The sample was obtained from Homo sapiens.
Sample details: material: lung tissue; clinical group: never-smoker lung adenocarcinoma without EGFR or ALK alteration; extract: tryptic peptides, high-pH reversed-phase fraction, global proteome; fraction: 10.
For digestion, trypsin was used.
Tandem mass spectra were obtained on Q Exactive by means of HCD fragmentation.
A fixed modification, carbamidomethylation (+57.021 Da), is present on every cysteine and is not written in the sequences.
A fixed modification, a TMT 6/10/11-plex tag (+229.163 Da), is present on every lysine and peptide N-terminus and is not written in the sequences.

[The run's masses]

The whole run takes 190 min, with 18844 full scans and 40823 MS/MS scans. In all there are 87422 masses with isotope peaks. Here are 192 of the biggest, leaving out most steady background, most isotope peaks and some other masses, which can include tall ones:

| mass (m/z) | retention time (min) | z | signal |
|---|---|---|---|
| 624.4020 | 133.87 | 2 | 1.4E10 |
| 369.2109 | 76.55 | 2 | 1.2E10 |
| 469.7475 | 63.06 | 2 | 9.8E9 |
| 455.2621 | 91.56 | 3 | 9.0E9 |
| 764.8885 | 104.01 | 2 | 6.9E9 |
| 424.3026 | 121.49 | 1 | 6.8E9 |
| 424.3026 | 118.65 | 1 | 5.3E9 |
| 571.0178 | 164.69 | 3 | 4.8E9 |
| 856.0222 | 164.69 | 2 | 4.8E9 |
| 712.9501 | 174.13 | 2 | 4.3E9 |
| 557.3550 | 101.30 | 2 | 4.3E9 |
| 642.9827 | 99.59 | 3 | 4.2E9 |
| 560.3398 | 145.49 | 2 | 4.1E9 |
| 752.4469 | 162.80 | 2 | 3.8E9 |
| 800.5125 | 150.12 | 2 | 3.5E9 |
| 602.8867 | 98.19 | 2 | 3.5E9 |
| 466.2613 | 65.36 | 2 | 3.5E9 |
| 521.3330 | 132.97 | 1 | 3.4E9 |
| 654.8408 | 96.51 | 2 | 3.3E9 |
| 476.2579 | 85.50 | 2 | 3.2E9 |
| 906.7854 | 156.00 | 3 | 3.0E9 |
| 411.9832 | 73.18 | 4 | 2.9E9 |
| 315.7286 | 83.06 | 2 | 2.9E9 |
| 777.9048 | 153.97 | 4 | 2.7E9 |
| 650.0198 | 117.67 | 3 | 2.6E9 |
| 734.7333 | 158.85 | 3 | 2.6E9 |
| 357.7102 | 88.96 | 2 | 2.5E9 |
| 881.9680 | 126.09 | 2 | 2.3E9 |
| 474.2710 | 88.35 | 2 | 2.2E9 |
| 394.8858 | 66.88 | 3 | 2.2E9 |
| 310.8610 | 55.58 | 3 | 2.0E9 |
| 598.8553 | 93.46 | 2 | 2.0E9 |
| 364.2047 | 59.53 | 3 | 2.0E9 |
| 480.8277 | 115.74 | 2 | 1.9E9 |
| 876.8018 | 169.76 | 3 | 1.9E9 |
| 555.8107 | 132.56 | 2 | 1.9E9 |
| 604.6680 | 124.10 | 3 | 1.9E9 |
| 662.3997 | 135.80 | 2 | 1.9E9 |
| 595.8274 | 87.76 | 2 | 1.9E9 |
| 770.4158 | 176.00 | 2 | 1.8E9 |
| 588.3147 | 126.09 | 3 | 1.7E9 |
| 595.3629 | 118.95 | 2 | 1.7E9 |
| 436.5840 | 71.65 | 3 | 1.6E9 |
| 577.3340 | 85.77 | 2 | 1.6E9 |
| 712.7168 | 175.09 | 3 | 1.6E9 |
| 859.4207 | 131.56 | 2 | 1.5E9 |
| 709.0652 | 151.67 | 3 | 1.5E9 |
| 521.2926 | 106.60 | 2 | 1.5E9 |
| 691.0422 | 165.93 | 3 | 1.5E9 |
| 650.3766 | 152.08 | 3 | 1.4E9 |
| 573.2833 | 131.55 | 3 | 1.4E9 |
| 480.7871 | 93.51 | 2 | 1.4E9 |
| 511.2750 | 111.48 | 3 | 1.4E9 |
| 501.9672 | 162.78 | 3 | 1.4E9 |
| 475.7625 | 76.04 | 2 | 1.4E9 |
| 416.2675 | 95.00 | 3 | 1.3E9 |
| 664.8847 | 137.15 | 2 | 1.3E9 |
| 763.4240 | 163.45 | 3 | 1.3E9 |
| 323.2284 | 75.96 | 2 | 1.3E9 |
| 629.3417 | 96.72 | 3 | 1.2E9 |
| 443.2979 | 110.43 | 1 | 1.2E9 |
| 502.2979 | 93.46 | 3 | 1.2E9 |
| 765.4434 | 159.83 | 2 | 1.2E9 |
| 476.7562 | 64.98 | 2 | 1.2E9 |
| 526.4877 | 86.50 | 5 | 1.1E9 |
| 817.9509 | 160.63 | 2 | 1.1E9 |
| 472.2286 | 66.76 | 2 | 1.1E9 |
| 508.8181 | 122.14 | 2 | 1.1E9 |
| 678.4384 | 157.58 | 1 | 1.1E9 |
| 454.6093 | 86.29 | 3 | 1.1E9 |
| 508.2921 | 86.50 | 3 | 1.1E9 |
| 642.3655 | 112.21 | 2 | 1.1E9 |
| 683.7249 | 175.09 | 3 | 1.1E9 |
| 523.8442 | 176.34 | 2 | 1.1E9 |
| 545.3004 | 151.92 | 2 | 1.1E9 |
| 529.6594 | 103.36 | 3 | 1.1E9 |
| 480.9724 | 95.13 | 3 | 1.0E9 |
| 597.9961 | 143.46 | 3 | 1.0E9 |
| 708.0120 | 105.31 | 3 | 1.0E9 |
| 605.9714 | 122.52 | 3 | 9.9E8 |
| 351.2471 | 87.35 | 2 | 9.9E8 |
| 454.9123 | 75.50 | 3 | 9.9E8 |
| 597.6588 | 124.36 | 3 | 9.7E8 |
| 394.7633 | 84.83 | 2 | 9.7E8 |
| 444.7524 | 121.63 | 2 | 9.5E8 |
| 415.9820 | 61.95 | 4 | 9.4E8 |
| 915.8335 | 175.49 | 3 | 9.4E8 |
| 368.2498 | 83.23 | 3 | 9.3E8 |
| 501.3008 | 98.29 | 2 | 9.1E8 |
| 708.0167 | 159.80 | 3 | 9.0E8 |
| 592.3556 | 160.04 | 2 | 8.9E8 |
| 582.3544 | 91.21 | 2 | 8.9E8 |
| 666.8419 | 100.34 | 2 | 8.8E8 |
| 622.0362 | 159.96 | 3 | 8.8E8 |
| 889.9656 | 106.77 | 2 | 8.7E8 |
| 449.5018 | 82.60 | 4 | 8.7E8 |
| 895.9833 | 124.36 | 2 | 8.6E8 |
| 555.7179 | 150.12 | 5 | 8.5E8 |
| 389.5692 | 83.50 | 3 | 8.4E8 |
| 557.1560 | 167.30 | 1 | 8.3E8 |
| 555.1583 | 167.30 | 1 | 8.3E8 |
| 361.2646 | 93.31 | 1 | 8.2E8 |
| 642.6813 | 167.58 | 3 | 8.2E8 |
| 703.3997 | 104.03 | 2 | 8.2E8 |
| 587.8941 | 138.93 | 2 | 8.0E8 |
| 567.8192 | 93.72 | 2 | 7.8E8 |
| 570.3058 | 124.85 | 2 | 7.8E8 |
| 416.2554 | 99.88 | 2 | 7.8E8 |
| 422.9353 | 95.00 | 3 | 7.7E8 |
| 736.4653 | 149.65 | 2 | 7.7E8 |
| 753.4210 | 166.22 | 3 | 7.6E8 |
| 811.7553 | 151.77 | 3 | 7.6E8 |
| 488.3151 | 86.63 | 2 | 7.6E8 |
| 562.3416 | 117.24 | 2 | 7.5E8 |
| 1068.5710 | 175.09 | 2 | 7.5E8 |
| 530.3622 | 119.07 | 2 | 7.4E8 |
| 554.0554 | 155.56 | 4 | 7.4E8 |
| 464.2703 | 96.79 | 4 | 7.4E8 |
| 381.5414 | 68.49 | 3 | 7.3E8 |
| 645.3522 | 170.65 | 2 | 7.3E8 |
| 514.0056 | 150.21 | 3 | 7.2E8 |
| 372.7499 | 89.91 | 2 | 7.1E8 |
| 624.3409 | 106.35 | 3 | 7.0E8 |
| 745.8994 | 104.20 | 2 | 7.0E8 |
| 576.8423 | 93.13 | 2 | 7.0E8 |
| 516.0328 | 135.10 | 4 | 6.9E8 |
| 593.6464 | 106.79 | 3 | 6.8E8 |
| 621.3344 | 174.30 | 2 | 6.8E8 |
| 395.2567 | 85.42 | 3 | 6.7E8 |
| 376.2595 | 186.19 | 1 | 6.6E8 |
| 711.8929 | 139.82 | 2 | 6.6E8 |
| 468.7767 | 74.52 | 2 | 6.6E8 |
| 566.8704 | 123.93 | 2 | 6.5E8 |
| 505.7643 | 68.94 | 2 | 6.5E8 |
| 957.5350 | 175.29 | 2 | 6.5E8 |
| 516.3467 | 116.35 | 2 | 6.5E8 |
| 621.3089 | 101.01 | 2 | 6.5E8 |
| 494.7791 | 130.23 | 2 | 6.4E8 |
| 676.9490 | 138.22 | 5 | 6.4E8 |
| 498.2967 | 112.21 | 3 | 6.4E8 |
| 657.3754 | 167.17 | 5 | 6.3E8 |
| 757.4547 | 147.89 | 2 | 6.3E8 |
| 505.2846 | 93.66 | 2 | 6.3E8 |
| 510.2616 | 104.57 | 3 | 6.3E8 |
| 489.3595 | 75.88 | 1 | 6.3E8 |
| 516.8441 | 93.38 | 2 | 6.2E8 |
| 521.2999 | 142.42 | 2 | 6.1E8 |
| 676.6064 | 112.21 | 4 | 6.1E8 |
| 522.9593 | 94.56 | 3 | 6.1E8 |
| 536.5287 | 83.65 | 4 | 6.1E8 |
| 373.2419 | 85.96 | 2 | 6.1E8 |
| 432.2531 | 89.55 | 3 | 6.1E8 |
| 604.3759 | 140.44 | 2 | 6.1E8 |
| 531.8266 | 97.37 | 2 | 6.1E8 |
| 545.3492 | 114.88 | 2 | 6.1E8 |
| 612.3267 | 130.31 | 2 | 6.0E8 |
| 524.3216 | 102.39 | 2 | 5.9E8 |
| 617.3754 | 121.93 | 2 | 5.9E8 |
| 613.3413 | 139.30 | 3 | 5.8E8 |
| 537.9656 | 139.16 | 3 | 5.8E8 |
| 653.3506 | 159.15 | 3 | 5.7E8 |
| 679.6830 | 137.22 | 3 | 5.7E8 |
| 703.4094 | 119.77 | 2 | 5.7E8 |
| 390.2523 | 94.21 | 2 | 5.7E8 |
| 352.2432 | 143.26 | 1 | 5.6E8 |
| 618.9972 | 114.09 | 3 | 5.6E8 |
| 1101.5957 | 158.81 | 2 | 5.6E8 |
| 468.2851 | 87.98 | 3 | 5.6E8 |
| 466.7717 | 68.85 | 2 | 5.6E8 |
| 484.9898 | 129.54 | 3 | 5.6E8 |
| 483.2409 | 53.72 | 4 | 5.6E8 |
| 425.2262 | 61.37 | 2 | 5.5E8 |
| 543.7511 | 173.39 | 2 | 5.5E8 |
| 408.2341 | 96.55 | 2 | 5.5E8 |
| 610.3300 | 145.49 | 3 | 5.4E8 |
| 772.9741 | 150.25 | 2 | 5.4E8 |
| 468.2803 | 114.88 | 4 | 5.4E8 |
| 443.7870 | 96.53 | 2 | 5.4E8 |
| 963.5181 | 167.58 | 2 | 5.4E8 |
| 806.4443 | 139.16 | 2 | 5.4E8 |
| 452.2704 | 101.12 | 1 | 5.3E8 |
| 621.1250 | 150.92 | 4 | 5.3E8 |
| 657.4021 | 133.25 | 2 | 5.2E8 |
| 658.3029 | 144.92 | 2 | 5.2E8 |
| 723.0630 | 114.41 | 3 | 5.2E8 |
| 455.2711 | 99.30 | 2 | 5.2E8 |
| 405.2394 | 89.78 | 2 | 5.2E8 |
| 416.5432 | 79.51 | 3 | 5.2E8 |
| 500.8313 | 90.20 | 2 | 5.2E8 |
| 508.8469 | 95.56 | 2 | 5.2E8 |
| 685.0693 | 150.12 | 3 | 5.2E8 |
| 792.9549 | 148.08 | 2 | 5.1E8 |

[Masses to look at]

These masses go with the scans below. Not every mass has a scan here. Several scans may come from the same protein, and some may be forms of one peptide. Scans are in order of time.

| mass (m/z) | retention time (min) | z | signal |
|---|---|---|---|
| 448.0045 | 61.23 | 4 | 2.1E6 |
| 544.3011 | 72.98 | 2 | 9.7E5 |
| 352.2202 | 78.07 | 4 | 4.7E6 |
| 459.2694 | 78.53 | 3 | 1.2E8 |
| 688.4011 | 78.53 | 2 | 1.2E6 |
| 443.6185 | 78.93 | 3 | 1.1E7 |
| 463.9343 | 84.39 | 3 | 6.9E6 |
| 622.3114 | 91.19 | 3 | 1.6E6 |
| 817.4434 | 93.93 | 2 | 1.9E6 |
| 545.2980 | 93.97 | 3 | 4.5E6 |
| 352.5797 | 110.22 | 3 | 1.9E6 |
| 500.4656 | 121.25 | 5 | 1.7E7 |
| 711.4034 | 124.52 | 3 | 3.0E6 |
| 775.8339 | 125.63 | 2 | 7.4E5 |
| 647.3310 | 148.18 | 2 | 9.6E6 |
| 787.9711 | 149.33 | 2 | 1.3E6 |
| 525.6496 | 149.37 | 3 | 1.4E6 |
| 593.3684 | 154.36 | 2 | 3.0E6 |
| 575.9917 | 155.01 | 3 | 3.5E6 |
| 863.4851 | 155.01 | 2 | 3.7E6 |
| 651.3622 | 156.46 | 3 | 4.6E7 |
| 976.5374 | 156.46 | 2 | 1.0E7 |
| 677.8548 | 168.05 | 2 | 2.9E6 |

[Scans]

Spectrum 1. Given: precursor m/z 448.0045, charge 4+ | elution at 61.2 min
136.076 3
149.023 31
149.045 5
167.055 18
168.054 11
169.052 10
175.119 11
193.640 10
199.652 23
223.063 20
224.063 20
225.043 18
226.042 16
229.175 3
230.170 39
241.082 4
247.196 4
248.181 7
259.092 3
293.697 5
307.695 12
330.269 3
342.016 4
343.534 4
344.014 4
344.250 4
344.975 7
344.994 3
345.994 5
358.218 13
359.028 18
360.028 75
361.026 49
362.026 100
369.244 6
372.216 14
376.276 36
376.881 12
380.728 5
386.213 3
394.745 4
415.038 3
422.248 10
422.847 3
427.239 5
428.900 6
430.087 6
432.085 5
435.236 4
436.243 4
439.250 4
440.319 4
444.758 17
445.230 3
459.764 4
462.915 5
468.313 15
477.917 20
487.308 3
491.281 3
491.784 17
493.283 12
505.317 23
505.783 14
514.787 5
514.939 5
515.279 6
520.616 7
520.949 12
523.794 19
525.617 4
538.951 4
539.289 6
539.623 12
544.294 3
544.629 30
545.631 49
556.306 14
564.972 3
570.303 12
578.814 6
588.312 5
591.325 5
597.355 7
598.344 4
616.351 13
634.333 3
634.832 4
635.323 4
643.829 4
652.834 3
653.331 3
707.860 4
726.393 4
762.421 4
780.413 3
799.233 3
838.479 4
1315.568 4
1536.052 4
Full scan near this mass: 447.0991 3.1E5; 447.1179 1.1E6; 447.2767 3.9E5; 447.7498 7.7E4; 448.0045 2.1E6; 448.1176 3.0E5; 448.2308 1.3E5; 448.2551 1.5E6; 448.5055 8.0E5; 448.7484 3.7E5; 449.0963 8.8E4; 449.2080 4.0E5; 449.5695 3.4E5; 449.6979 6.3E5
Identified fragments:
| m/z | ion |
|---|---|
| 230.170 | whole tag |
| 376.276 | y1 |
| 505.317 | y2 |
| 523.794 | y6^2 |
| 468.313 | b2-17 |
| 505.783 | b6-17^2 |
| 372.216 | b4^2 |
| 616.351 | y3-17 |
| 307.695 | b3^2 |
| 570.303 | b7-17^2 |
| 193.640 | b1^2 |
| 597.355 | b3-17 |
| 428.900 | b8^3 |
| 515.279 | y6-17^2 |
| 578.814 | b7^2 |
| 514.787 | y6-18^2 |
| 427.239 | b5-18^2 |
| 588.312 | y7^2 |
| 436.243 | b5^2 |
| 634.832 | b8-17^2 iso1 |
| 643.829 | y8-18^2 |
| 726.393 | b4-17 |
| 459.764 | y5^2 |
| 762.421 | y4 |
| 653.331 | y8^2 iso1 |
| 634.333 | b8-17^2 |
| 652.834 | y8^2 |
| 386.213 | b7^3 |
| 487.308 | y2-18 |
Putative peptide: RVEEQREQEK
Estimated probability: 0.99
Protein: Actin-binding protein WASF2 (WASF2, Q9Y6W5)

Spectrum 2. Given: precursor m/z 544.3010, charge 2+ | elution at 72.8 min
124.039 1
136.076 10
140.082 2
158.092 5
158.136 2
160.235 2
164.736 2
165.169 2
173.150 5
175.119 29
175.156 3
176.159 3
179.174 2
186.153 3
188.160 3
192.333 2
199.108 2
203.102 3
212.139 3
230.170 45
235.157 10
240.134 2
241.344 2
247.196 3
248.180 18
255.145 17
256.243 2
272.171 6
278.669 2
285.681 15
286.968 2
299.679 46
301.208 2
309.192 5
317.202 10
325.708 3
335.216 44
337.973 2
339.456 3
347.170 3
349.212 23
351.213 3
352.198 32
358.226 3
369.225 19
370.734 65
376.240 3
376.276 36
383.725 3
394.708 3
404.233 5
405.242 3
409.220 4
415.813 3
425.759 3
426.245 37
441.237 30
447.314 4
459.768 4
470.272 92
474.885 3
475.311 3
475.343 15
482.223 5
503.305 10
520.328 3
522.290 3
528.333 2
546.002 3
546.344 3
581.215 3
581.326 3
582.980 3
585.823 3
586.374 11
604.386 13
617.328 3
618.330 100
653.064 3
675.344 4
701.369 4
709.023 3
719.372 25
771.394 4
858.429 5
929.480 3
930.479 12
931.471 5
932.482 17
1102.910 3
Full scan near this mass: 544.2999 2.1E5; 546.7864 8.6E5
Identified fragments:
| m/z | ion |
|---|---|
| 618.330 | b4 |
| 470.272 | y4 |
| 230.170 | whole tag |
| 352.198 | y3-17 |
| 175.119 | y1 |
| 719.372 | b5 |
| 369.225 | y3 |
| 255.145 | y2-17 |
| 317.202 | b1 |
| 503.305 | b3 |
| 272.171 | y2 |
| 158.092 | y1-17 |
| 404.233 | b2 |
| 701.369 | b5-18 |
| 771.394 | y7 |
| 475.311 | a3 |
| 351.213 | y3-18 |
| 376.240 | a2 |
Putative peptide: SSVDTPPR
Estimated probability: 0.99
Protein: Male-specific lethal 1 homolog (MSL1, Q68DK7)

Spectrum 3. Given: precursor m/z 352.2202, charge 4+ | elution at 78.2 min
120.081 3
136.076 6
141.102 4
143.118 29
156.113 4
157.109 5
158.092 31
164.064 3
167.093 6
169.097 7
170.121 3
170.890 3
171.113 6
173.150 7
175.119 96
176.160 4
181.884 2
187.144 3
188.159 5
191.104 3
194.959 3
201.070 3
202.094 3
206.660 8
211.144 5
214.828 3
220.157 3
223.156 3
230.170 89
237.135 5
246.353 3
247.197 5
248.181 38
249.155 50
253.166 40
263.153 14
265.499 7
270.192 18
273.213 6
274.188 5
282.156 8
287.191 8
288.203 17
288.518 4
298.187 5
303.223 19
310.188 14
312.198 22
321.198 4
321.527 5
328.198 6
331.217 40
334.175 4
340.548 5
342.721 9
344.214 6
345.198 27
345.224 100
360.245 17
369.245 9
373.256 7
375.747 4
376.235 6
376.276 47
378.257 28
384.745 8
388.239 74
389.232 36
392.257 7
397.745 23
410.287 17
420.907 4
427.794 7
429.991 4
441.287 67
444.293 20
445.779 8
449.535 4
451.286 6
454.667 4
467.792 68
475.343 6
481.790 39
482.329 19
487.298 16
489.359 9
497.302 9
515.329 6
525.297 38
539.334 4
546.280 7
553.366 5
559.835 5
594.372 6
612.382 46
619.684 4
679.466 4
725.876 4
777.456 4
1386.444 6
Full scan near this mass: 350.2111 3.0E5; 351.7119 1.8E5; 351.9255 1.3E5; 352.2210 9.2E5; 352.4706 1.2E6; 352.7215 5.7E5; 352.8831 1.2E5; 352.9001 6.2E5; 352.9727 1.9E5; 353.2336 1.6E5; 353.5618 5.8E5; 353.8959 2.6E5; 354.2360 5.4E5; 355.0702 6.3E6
Identified fragments:
| m/z | ion |
|---|---|
| 345.224 | y3 |
| 175.119 | y1 |
| 230.170 | whole tag |
| 388.239 | b2 |
| 441.287 | y8^2 |
| 612.382 | y6 |
| 331.217 | b1 |
| 481.790 | b7^2 |
| 525.297 | b3 |
| 389.232 | b5-17^2 |
| 158.092 | y1-17 |
| 143.118 | internal-AV-28 |
| 397.745 | b5^2 |
| 444.293 | y4 |
| 303.223 | a1 |
| 270.192 | y2-18 |
| 360.245 | a2 |
| 288.203 | y2 |
| 263.153 | b3^2 |
| 497.302 | a3 |
| 384.745 | y7^2 |
| 265.499 | b5^3 |
| 169.097 | internal-PA |
| 376.235 | y7-17^2 |
| 515.329 | y5 |
| 171.113 | internal-AV |
| 328.198 | y3-17 |
| 321.527 | b7^3 |
| 157.109 | y1-18 |
| 559.835 | b9^2 |
| 777.456 | b5-17 |
| 141.102 | internal-PA-28 |
Putative peptide: TGHIRPAVGLR
Estimated probability: 0.99
Protein: Bridge-like lipid transfer protein family member 3A (BLTP3A, Q6BDS2)

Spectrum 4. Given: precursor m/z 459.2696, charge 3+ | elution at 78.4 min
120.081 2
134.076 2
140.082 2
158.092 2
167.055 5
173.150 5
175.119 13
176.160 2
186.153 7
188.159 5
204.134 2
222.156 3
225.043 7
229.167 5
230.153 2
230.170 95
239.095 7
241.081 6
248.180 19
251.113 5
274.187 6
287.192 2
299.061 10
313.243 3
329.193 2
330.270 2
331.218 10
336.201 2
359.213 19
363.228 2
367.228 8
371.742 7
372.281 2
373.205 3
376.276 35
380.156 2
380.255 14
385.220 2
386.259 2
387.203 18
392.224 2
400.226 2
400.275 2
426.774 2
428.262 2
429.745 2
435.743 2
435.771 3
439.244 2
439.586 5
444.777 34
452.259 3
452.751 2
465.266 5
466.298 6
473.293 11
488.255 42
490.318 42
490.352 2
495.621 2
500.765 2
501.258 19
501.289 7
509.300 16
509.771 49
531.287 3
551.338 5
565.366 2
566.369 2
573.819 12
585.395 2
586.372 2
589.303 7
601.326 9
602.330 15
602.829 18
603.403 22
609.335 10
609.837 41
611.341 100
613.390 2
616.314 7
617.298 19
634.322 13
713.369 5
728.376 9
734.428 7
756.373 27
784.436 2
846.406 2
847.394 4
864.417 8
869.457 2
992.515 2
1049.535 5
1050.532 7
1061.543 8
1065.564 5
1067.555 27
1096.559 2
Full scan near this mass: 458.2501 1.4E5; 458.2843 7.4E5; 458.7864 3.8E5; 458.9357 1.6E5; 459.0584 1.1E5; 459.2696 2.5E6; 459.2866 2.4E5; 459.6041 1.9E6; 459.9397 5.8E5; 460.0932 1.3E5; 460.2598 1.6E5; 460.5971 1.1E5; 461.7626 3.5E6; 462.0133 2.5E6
Identified fragments:
| m/z | ion |
|---|---|
| 230.170 | whole tag |
| 488.255 | b2 |
| 490.318 | y2 |
| 376.276 | y1 |
| 444.777 | y5^2 |
| 756.373 | b4-17 |
| 603.403 | y3 |
| 617.298 | b3 |
| 359.213 | b1 |
| 387.203 | b4^2 |
| 509.300 | y6^2 |
| 380.255 | y4^2 |
| 473.293 | y2-17 |
| 331.218 | a1 |
| 589.303 | a3 |
| 371.742 | y4-17^2 |
| 435.771 | y5-18^2 |
| 500.765 | b6^2 |
| 585.395 | y3-18 |
| 586.372 | y3-17 |
| 869.457 | b5-17 |
Putative peptide: EEERLNK
Estimated probability: 0.99
Protein: Very-long-chain (3R)-3-hydroxyacyl-CoA dehydratase 3 (HACD3, Q9P035)

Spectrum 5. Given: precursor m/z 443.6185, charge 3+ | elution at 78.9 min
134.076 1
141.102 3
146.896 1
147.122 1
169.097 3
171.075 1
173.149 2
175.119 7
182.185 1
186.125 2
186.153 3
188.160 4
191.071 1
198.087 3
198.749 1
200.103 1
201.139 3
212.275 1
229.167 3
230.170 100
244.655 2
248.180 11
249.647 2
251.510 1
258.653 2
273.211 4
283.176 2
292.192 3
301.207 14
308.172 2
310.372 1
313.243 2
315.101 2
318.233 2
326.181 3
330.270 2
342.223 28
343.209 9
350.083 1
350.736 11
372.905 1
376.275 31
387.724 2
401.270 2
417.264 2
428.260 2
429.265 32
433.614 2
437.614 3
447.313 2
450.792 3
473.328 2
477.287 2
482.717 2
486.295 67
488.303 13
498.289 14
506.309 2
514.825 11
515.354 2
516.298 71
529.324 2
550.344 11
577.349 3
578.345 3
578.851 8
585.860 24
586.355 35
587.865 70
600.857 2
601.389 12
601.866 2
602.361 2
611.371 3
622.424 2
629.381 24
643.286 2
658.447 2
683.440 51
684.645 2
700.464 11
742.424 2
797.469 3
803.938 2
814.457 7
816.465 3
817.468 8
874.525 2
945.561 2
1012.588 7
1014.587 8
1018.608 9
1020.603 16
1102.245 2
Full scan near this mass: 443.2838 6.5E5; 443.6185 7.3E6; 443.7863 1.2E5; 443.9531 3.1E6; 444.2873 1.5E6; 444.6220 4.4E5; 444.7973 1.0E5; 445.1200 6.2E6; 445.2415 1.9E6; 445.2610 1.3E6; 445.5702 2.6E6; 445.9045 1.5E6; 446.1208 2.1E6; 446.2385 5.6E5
Identified fragments:
| m/z | ion |
|---|---|
| 230.170 | whole tag |
| 516.298 | b3 |
| 683.440 | y4-17 |
| 429.265 | b2 |
| 376.275 | y1 |
| 342.223 | y4-17^2 |
| 629.381 | b4 |
| 301.207 | b1 |
| 498.289 | b3-18 |
| 488.303 | a3 |
| 601.389 | a4 |
| 350.736 | y4^2 |
| 700.464 | y4 |
| 514.825 | y7^2 |
| 273.211 | a1 |
| 797.469 | b6 |
| 450.792 | y6^2 |
| 611.371 | b4-18 |
| 437.614 | prec-18^3 |
| 515.354 | y2-17 |
| 506.309 | y7-17^2 |
| 477.287 | b7^2 |
| 401.270 | a2 |
Putative peptide: AQSIPARK
Estimated probability: 0.98
Protein: Craniofacial development protein 1 (CFDP1, Q9UEE9)

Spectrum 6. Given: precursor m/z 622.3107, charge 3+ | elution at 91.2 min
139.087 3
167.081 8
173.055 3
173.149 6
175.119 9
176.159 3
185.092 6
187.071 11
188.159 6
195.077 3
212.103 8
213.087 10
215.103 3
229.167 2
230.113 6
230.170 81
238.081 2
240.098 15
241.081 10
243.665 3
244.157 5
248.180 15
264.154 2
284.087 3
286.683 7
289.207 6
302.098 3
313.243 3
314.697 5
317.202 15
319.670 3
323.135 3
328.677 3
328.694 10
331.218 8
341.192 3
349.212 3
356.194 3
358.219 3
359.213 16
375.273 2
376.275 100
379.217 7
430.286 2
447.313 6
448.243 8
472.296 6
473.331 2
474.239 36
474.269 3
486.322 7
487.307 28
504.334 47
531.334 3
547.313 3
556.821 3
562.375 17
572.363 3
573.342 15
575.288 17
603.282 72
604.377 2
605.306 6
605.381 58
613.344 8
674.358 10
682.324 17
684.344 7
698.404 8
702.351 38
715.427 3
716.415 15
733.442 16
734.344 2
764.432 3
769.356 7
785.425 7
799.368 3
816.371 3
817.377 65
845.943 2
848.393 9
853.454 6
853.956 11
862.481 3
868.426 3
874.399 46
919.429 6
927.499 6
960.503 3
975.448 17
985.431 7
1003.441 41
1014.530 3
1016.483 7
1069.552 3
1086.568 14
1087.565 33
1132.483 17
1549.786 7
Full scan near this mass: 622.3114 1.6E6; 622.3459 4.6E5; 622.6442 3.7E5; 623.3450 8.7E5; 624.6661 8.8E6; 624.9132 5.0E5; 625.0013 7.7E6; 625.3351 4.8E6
Identified fragments:
| m/z | ion |
|---|---|
| 376.275 | y1 |
| 230.170 | whole tag |
| 603.282 | b3 |
| 817.377 | b5 |
| 605.381 | y3 |
| 504.334 | y2 |
| 874.399 | b6 |
| 1003.441 | b7 |
| 702.351 | b4 |
| 474.239 | b2 |
| 487.307 | y2-17 |
| 1132.483 | b8 |
| 975.448 | a7 |
| 575.288 | a3 |
| 359.213 | b1 |
| 733.442 | y4 |
| 716.415 | y4-17 |
| 187.071 | internal-GE |
| 674.358 | a4 |
| 212.103 | internal-QT-18 |
| 331.218 | a1 |
| 486.322 | y2-18 |
| 985.431 | b7-18 |
| 684.344 | b4-18 |
| 230.113 | internal-QT |
| 244.157 | y2-17^2 |
| 173.055 | internal-DG |
| 799.368 | b5-18 |
| 302.098 | internal-DGE |
| 358.219 | y4-18^2 |
| 215.103 | internal-VD |
| 715.427 | y4-18 |
| 862.481 | y5 |
| 284.087 | internal-DGE-18 |
Putative peptide: EDEVDGEEQTQK
Estimated probability: 0.99
Protein: Craniofacial development protein 1 (CFDP1, Q9UEE9)

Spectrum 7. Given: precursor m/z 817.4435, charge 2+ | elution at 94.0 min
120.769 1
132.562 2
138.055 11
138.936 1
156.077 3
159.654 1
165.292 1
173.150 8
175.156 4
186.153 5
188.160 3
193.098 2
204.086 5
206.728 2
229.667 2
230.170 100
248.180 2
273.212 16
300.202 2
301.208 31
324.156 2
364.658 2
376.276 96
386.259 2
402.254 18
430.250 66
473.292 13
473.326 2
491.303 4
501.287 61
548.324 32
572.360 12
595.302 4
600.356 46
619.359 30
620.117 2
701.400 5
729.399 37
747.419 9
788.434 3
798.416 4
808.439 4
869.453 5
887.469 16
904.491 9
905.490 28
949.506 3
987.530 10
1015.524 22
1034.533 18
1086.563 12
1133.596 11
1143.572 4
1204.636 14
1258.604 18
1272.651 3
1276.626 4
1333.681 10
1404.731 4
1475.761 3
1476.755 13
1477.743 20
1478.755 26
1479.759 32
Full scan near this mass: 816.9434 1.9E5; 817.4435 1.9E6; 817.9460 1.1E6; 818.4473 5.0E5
Identified fragments:
| m/z | ion |
|---|---|
| 230.170 | whole tag |
| 376.276 | y1 |
| 430.250 | b2 |
| 501.287 | b3 |
| 600.356 | b4 |
| 729.399 | b5 |
| 548.324 | y3 |
| 301.208 | b1 |
| 619.359 | y4 |
| 905.490 | y7 |
| 1015.524 | b8 |
| 1258.604 | b11 |
| 1034.533 | y8 |
| 402.254 | a2 |
| 273.212 | a1 |
| 887.469 | b7 |
| 1204.636 | y10 |
| 473.292 | a3 |
| 572.360 | a4 |
| 1086.563 | b9 |
| 1133.596 | y9 |
| 987.530 | a8 |
| 1333.681 | y11 |
| 747.419 | y5 |
| 869.453 | b7-18 |
| 701.400 | a5 |
| 808.439 | prec-18^2 |
| 798.416 | b6-18 |
| 491.303 | y2 |
Putative peptide: AEAVESAQAGDK
Estimated probability: 0.99
Protein: DNA replication licensing factor MCM6 (MCM6, Q14566)

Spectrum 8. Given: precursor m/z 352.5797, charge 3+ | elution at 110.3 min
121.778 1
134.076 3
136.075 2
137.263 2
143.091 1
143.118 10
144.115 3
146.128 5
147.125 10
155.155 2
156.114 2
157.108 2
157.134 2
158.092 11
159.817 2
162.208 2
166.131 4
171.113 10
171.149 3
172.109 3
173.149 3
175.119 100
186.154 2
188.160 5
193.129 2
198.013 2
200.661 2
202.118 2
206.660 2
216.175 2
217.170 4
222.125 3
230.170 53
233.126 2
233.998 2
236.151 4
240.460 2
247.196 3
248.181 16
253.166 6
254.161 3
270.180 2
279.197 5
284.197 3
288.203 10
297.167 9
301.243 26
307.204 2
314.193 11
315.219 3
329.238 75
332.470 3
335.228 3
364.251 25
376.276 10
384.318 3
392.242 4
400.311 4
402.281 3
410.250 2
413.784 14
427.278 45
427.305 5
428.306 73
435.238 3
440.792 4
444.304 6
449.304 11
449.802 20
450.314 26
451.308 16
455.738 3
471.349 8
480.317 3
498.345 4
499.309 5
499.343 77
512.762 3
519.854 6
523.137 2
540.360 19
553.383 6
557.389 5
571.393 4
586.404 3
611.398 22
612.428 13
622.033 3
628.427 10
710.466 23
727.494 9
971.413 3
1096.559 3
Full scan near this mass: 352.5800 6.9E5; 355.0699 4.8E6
Identified fragments:
| m/z | ion |
|---|---|
| 175.119 | y1 |
| 499.343 | b3 |
| 329.238 | b1 |
| 428.306 | b2 |
| 230.170 | whole tag |
| 427.278 | y3-17 |
| 301.243 | a1 |
| 364.251 | y6^2 |
| 710.466 | y6-17 |
| 611.398 | y5-17 |
| 540.360 | y4-17 |
| 612.428 | b4 |
| 314.193 | y2-17 |
| 158.092 | y1-17 |
| 171.113 | internal-VA |
| 628.427 | y5 |
| 143.118 | internal-VA-28 |
| 727.494 | y6 |
| 471.349 | a3 |
| 444.304 | y3 |
| 557.389 | y4 |
| 279.197 | y4^2 |
| 400.311 | a2 |
| 284.197 | internal-VAL |
| 157.108 | y1-18 |
Putative peptide: VVALLRR
Estimated probability: 0.75
Other possibilities: other [0.25]
Protein: Phosphofurin acidic cluster sorting protein 2 (PACS2, Q86VP3) (or a close relative), if the peptide is right

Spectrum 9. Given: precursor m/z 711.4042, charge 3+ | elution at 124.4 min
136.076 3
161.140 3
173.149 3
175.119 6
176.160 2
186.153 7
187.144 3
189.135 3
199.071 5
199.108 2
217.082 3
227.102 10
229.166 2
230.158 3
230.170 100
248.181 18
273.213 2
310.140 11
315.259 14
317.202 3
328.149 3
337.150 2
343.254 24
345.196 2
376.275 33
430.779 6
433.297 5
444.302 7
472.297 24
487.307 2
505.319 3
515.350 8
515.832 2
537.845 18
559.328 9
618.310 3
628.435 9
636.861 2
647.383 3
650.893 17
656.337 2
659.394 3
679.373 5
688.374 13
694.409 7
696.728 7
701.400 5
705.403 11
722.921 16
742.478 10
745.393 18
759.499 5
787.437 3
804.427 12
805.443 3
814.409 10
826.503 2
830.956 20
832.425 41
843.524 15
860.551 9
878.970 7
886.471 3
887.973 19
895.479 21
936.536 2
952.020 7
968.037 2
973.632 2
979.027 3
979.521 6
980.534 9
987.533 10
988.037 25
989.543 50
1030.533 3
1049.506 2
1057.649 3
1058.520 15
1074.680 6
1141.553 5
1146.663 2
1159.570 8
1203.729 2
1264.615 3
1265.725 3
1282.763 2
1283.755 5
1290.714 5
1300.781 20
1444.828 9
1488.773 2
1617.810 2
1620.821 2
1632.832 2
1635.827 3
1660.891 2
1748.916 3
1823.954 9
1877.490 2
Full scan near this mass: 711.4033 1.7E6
Identified fragments:
| m/z | ion |
|---|---|
| 230.170 | whole tag |
| 832.425 | b6 |
| 376.275 | y1 |
| 472.297 | b2 |
| 343.254 | b1 |
| 895.479 | y14^2 |
| 1300.781 | y9 |
| 830.956 | y13^2 |
| 537.845 | y7^2 |
| 745.393 | b5 |
| 650.893 | y9^2 |
| 722.921 | y11^2 |
| 1058.520 | b8 |
| 843.524 | y5-17 |
| 315.259 | a1 |
| 688.374 | b4 |
| 804.427 | a6 |
| 310.140 | internal-PET-18 |
| 705.403 | prec-18^3 |
| 814.409 | b6-18 |
| 227.102 | internal-PE |
| 742.478 | y4-17 |
| 628.435 | y3-17 |
| 559.328 | b3 |
| 1444.828 | y11 |
| 860.551 | y5 |
| 515.350 | y2-17 |
| 1159.570 | b9 |
| 444.302 | a2 |
| 694.409 | y10^2 |
| 878.970 | b14^2 |
| 1074.680 | y7 |
| 430.779 | y5^2 |
| 199.071 | internal-ES-18 |
| 1141.553 | b9-18 |
| 1283.755 | y9-17 |
| 759.499 | y4 |
| 787.437 | y12^2 |
| 217.082 | internal-ES |
| 1057.649 | y7-17 |
| 328.149 | internal-PET |
| 886.471 | y14-18^2 |
| 1282.763 | y9-18 |
| 973.632 | y6 |
| 1203.729 | y8 |
| 199.108 | internal-PE-28 |
Putative peptide: LESEGSPETLTNLRK
Estimated probability: 0.99
Protein: Very-long-chain (3R)-3-hydroxyacyl-CoA dehydratase 3 (HACD3, Q9P035)

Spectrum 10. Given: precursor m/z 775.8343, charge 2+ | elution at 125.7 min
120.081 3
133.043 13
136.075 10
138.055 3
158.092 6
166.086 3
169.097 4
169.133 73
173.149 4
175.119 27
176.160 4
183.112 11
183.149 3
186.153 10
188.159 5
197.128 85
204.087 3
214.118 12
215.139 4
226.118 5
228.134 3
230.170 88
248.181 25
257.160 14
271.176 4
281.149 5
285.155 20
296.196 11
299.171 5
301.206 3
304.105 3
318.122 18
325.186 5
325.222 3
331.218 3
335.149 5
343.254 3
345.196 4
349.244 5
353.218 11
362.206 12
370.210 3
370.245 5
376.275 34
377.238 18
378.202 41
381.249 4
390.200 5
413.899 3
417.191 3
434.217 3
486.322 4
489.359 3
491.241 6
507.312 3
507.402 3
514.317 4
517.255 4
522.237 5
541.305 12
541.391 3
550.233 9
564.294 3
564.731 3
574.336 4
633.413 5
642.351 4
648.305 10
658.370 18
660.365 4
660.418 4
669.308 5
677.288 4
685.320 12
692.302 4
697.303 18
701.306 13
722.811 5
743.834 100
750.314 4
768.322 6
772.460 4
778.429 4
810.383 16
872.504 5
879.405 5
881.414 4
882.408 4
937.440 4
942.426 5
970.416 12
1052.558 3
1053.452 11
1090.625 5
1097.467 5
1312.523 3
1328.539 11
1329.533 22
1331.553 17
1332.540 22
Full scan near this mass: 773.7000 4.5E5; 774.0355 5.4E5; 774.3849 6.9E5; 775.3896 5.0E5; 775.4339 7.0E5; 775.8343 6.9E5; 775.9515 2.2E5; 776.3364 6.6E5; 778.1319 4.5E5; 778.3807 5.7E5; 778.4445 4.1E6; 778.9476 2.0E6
Identified fragments:
| m/z | ion |
|---|---|
| 743.834 | prec-64^2 |
| 230.170 | whole tag |
| 175.119 | y1 |
| 318.122 | y2-17 |
| 697.303 | b3 |
| 810.383 | b4 |
| 133.043 | imm C(cam) |
| 362.206 | a1 |
| 970.416 | b5 |
| 1053.452 | b6-64 |
| 550.233 | b2 |
| 158.092 | y1-17 |
| 335.149 | y2 |
| 1097.467 | y8-64 |
| 669.308 | a3 |
| 390.200 | b1 |
| 522.237 | a2 |
| 517.255 | y4-64 |
| 677.288 | y5-64 |
| 937.440 | y7-64 |
| 434.217 | y3 |
| 120.081 | imm F |
| 417.191 | y3-17 |
Putative peptide: CCFLCM(ox)VCR
Estimated probability: 0.90
Protein: Cysteine and glycine-rich protein 2 (CSRP2, Q16527)

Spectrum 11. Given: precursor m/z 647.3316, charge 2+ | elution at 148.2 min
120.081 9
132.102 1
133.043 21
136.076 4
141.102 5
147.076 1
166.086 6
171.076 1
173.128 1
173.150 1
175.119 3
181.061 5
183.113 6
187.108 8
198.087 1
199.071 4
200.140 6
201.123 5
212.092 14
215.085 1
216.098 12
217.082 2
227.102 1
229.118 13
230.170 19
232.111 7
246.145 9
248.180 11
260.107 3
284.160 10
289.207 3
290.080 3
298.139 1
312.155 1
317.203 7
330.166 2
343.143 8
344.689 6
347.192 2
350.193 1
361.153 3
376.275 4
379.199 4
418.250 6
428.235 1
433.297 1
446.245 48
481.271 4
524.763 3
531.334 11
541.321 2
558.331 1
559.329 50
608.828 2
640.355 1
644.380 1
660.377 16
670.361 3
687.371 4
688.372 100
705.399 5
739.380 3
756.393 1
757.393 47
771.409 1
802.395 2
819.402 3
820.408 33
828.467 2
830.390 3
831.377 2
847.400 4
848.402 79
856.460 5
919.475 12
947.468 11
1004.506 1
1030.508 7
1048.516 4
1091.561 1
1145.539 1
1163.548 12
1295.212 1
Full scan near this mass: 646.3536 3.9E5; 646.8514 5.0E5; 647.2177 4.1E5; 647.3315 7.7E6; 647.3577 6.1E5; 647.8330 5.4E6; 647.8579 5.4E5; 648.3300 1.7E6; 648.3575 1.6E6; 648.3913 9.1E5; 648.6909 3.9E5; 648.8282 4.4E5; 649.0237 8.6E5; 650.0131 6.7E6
Identified fragments:
| m/z | ion |
|---|---|
| 688.372 | b4 |
| 848.402 | b5 |
| 559.329 | b3 |
| 446.245 | b2 |
| 820.408 | a5 |
| 133.043 | imm C(cam) |
| 230.170 | whole tag |
| 660.377 | a4 |
| 229.118 | y2-17 |
| 919.475 | a6 |
| 216.098 | internal-TN |
| 947.468 | b6 |
| 531.334 | a3 |
| 246.145 | y2 |
| 343.143 | internal-CVT-18 |
| 1030.508 | b7-18 |
| 232.111 | internal-CV-28 |
| 317.203 | b1 |
| 418.250 | a2 |
| 183.113 | internal-VT-18 |
| 201.123 | internal-VT |
| 1048.516 | b7 |
| 830.390 | b5-18 |
| 260.107 | internal-CV |
| 670.361 | b4-18 |
| 361.153 | internal-CVT |
| 290.080 | internal-EC |
| 289.207 | a1 |
| 541.321 | b3-18 |
| 330.166 | y3-17 |
| 347.192 | y3 |
| 198.087 | internal-TN-18 |
| 132.102 | y1 |
| 428.235 | b2-18 |
| 1145.539 | b8-17 |
| 173.128 | internal-VT-28 |
Putative peptide: SELECVTNI
Estimated probability: 0.99
Protein: Actin-binding protein WASF2 (WASF2, Q9Y6W5)

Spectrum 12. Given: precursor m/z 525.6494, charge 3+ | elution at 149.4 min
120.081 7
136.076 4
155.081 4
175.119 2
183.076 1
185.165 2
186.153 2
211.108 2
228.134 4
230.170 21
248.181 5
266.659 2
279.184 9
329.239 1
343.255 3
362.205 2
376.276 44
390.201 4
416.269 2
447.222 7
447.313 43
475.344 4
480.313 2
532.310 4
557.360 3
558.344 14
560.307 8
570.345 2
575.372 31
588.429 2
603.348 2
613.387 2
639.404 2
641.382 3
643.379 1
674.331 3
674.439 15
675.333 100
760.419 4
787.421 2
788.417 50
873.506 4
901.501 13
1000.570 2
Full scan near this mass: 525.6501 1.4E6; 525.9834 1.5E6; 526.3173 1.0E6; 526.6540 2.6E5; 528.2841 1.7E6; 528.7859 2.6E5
Identified fragments:
| m/z | ion |
|---|---|
| 675.333 | b4 |
| 788.417 | b5 |
| 376.276 | y1 |
| 447.313 | y2 |
| 575.372 | y3 |
| 230.170 | whole tag |
| 674.439 | y4 |
| 558.344 | y3-17 |
| 901.501 | b6 |
| 560.307 | b3 |
| 447.222 | b2 |
| 760.419 | a5 |
| 228.134 | internal-VQ |
| 873.506 | a6 |
| 390.201 | b1 |
| 532.310 | a3 |
| 557.360 | y3-18 |
| 1000.570 | b7 |
| 362.205 | a1 |
Putative peptide: CGLDLIVQAK
Estimated probability: 0.99
Protein: Probable ATP-dependent RNA helicase DDX20 (DDX20, Q9UHI6)

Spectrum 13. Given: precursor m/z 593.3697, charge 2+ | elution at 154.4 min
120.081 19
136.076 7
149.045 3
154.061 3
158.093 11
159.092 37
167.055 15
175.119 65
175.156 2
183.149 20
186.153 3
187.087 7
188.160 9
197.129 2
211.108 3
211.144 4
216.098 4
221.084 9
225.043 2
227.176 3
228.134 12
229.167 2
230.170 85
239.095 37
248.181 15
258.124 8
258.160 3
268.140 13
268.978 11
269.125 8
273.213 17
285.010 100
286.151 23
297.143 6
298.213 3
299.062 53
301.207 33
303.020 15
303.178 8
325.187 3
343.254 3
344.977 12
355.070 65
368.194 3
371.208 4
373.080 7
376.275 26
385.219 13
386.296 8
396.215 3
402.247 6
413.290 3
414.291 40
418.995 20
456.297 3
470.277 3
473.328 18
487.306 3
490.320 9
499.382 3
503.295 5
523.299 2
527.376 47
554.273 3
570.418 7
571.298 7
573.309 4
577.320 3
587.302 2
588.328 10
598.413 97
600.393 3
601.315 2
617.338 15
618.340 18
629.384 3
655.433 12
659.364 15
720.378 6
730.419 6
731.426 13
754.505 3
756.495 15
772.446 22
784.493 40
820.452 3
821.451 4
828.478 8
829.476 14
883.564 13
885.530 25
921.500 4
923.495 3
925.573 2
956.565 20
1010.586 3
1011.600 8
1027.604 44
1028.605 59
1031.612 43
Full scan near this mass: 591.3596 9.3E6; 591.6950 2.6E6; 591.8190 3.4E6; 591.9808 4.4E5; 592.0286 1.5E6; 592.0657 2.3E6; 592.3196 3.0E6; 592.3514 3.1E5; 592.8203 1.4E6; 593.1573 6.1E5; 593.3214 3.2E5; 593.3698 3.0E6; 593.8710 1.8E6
Identified fragments:
| m/z | ion |
|---|---|
| 598.413 | b4 |
| 230.170 | whole tag |
| 175.119 | y1 |
| 527.376 | b3 |
| 784.493 | b5 |
| 414.291 | b2 |
| 159.092 | imm W |
| 301.207 | b1 |
| 885.530 | y7 |
| 286.151 | y2-17 |
| 772.446 | y6 |
| 273.213 | a1 |
| 756.495 | a5 |
| 659.364 | y5 |
| 883.564 | b6 |
| 385.219 | y3-17 |
| 158.093 | y1-17 |
| 588.328 | y4 |
| 303.178 | y2 |
| 386.296 | a2 |
| 570.418 | a4 |
| 571.298 | y4-17 |
| 402.247 | y3 |
| 371.208 | internal-LAW |
| 499.382 | a3 |
| 470.277 | internal-LAWV |
| 298.213 | internal-LLA |
Putative peptide: ALLAWVQR
Estimated probability: 0.99
Protein: Calmin (CLMN, Q96JQ2)

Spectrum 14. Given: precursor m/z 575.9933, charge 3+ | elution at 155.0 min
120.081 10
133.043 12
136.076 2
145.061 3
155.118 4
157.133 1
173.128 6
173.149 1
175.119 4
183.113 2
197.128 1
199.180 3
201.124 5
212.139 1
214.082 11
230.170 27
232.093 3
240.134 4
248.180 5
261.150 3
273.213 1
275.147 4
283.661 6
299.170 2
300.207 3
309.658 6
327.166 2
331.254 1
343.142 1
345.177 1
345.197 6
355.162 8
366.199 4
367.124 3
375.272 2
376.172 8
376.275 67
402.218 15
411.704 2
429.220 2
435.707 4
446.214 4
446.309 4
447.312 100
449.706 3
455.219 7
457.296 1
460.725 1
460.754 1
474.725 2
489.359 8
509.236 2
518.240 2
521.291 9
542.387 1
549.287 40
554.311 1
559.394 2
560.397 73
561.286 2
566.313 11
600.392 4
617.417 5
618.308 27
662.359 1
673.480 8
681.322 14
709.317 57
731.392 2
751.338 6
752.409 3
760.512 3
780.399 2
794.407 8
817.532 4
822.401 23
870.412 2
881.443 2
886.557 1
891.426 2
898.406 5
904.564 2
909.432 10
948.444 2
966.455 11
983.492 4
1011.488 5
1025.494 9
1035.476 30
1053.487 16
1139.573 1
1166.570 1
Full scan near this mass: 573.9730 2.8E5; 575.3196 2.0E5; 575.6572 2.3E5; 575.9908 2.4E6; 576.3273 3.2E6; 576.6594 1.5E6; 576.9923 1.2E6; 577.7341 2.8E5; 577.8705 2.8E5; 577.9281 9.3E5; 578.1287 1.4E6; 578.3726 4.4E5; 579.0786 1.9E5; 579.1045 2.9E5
Identified fragments:
| m/z | ion |
|---|---|
| 447.312 | y2 |
| 560.397 | y3 |
| 376.275 | y1 |
| 709.317 | b4 |
| 549.287 | b3 |
| 1035.476 | b8-18 |
| 230.170 | whole tag |
| 822.401 | b5 |
| 1053.487 | b8 |
| 402.218 | b2 |
| 681.322 | a4 |
| 133.043 | imm C(cam) |
| 966.455 | b7 |
| 214.082 | internal-SGS-18 |
| 120.081 | imm F |
| 909.432 | b6 |
| 521.291 | a3 |
| 1025.494 | a8 |
| 794.407 | a5 |
| 673.480 | y4 |
| 345.197 | b1 |
| 173.128 | internal-LS-28 |
| 201.124 | internal-LS |
| 817.532 | y6 |
| 760.512 | y5 |
| 145.061 | internal-SG |
| 232.093 | internal-SGS |
| 881.443 | a6 |
| 948.444 | b7-18 |
| 904.564 | y7 |
| 183.113 | internal-LS-18 |
| 891.426 | b6-18 |
| 542.387 | y3-18 |
| 1166.570 | b9 |
| 345.177 | internal-LSGS |
| 886.557 | y7-18 |
Putative peptide: DGFCLSGSILAK
Estimated probability: 0.99
Protein: Oxysterol-binding protein-related protein 8 (OSBPL8, Q9BZF1)

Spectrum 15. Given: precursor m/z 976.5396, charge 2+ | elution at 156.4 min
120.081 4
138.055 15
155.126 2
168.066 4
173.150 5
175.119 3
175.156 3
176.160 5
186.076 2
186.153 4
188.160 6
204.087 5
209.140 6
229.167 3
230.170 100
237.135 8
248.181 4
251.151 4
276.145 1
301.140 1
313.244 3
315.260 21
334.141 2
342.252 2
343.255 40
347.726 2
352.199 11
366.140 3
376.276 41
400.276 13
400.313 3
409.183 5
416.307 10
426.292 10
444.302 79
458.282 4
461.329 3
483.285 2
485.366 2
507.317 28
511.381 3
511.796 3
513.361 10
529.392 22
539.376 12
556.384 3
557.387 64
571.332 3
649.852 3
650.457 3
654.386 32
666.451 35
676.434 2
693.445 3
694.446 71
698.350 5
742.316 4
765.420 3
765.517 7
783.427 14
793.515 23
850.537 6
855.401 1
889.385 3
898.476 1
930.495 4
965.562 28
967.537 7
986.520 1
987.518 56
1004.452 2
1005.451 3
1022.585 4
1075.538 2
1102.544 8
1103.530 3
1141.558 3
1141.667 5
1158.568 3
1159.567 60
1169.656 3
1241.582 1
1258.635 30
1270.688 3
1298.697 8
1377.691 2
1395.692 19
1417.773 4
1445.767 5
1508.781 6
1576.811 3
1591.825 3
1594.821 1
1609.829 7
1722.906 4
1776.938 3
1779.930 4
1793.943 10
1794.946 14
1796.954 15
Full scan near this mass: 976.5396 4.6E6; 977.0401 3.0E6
Identified fragments:
| m/z | ion |
|---|---|
| 230.170 | whole tag |
| 444.302 | b2 |
| 694.446 | b4 |
| 557.387 | b3 |
| 1159.567 | y8 |
| 987.518 | y6 |
| 376.276 | y1 |
| 343.255 | b1 |
| 666.451 | a4 |
| 654.386 | y3 |
| 1258.635 | y9 |
| 965.562 | b7 |
| 507.317 | y2 |
| 793.515 | b5 |
| 529.392 | a3 |
| 315.260 | a1 |
| 1395.692 | y10 |
| 783.427 | y4 |
| 539.376 | b3-18 |
| 352.199 | internal-TLH |
| 426.292 | b2-18 |
| 416.307 | a2 |
| 237.135 | internal-HV |
| 1298.697 | b10 |
| 1102.544 | y7 |
| 765.517 | a5 |
| 967.537 | prec-18^2 |
| 1609.829 | y12 |
| 209.140 | internal-HV-28 |
| 850.537 | b6 |
| 1508.781 | y11 |
| 409.183 | internal-HVGD |
| 698.350 | y10^2 |
| 1445.767 | b11 |
| 251.151 | internal-LH |
| 1417.773 | a11 |
| 930.495 | y5 |
| 120.081 | imm F |
| 1022.585 | b8 |
| 511.796 | b8^2 |
| 649.852 | b10^2 |
| 1591.825 | y12-18 |
| 1169.656 | b9 |
| 1141.558 | y8-18 |
| 1576.811 | b12 |
| 765.420 | y4-18 |
| 1377.691 | y10-18 |
| 483.285 | b7^2 |
| 676.434 | b4-18 |
| 334.141 | internal-GFE |
Putative peptide: LTLHVGDGFEFMK
Estimated probability: 0.99
Protein: Spermidine synthase (SRM, P19623)

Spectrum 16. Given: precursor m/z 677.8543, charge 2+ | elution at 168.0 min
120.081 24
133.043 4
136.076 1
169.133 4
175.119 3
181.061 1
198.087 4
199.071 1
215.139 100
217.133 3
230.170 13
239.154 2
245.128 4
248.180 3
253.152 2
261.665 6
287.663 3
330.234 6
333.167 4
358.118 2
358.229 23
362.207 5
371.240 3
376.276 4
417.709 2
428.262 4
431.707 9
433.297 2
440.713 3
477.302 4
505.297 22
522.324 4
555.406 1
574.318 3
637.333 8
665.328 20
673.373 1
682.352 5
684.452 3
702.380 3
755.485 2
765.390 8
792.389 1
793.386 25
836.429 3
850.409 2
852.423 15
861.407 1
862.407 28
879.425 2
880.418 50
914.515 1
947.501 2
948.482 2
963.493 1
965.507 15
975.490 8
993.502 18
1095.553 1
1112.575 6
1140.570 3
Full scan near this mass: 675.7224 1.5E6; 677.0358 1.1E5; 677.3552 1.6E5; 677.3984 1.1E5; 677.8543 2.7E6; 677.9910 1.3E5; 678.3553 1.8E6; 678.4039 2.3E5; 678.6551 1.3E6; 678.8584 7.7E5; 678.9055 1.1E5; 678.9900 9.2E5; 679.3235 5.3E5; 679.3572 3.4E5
Identified fragments:
| m/z | ion |
|---|---|
| 215.139 | y2 |
| 880.418 | b5 |
| 862.407 | b5-18 |
| 793.386 | b4 |
| 120.081 | imm F |
| 358.229 | b1 |
| 505.297 | b2 |
| 665.328 | b3 |
| 993.502 | b6 |
| 965.507 | a6 |
| 852.423 | a5 |
| 230.170 | whole tag |
| 637.333 | a3 |
| 765.390 | a4 |
| 975.490 | b6-18 |
| 1112.575 | a7 |
| 330.234 | a1 |
| 362.207 | y3 |
| 133.043 | imm C(cam) |
| 477.302 | a2 |
| 245.128 | internal-FP |
| 217.133 | internal-FP-28 |
| 1140.570 | b7 |
| 850.409 | y7 |
Putative peptide: QFCQSLFPV
Estimated probability: 0.99
Protein: Spermidine synthase (SRM, P19623)

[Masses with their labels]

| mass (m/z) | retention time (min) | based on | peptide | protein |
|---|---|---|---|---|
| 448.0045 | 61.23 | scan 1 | RVEEQREQEK | WASF2 |
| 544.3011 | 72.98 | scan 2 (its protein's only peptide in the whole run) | SSVDTPPR | MSL1 (rests on one peptide) |
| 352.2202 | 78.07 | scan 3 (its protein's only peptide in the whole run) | TGHIRPAVGLR | BLTP3A (rests on one peptide) |
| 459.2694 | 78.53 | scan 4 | EEERLNK | HACD3 |
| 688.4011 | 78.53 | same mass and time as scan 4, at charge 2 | EEERLNK | HACD3 |
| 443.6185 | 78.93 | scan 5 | AQSIPARK | CFDP1 |
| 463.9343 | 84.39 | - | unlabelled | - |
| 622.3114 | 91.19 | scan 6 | EDEVDGEEQTQK | CFDP1 |
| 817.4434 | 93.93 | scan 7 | AEAVESAQAGDK | MCM6 |
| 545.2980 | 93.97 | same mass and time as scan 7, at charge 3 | AEAVESAQAGDK | MCM6 |
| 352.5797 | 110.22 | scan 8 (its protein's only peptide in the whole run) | VVALLRR (uncertain) | PACS2 (or a close relative), if the peptide is right (rests on one peptide) |
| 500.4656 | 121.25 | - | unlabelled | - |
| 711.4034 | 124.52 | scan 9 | LESEGSPETLTNLRK | HACD3 |
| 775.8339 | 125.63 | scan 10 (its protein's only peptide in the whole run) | CCFLCM(ox)VCR | CSRP2 (rests on one peptide) |
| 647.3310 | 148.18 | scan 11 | SELECVTNI | WASF2 |
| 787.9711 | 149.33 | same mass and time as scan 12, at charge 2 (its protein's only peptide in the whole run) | CGLDLIVQAK | DDX20 (rests on one peptide) |
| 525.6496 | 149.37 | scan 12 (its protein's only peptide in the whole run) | CGLDLIVQAK | DDX20 (rests on one peptide) |
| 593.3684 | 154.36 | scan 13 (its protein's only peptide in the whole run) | ALLAWVQR | CLMN (rests on one peptide) |
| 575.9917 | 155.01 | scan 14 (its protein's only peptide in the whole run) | DGFCLSGSILAK | OSBPL8 (rests on one peptide) |
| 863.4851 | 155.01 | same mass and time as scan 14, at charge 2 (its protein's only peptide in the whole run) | DGFCLSGSILAK | OSBPL8 (rests on one peptide) |
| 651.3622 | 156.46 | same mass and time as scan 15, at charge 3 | LTLHVGDGFEFMK | SRM |
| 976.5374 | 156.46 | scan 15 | LTLHVGDGFEFMK | SRM |
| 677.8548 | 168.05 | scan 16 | QFCQSLFPV | SRM |

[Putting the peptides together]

- Scans 1 and 11: 2 peptides of Actin-binding protein WASF2 (WASF2, Q9Y6W5). These scans cover residues 23-31 and 452-461 of its 498 residues.
- Scans 4 and 9: 2 peptides of Very-long-chain (3R)-3-hydroxyacyl-CoA dehydratase 3 (HACD3, Q9P035). These scans cover residues 124-130 and 133-147 of its 362 residues.
- Scans 5 and 6: 2 peptides of Craniofacial development protein 1 (CFDP1, Q9UEE9). These scans cover residues 36-47 and 55-62 of its 299 residues.
- Scans 15 and 16: 2 peptides of Spermidine synthase (SRM, P19623). These scans cover residues 149-161 and 222-230 of its 302 residues.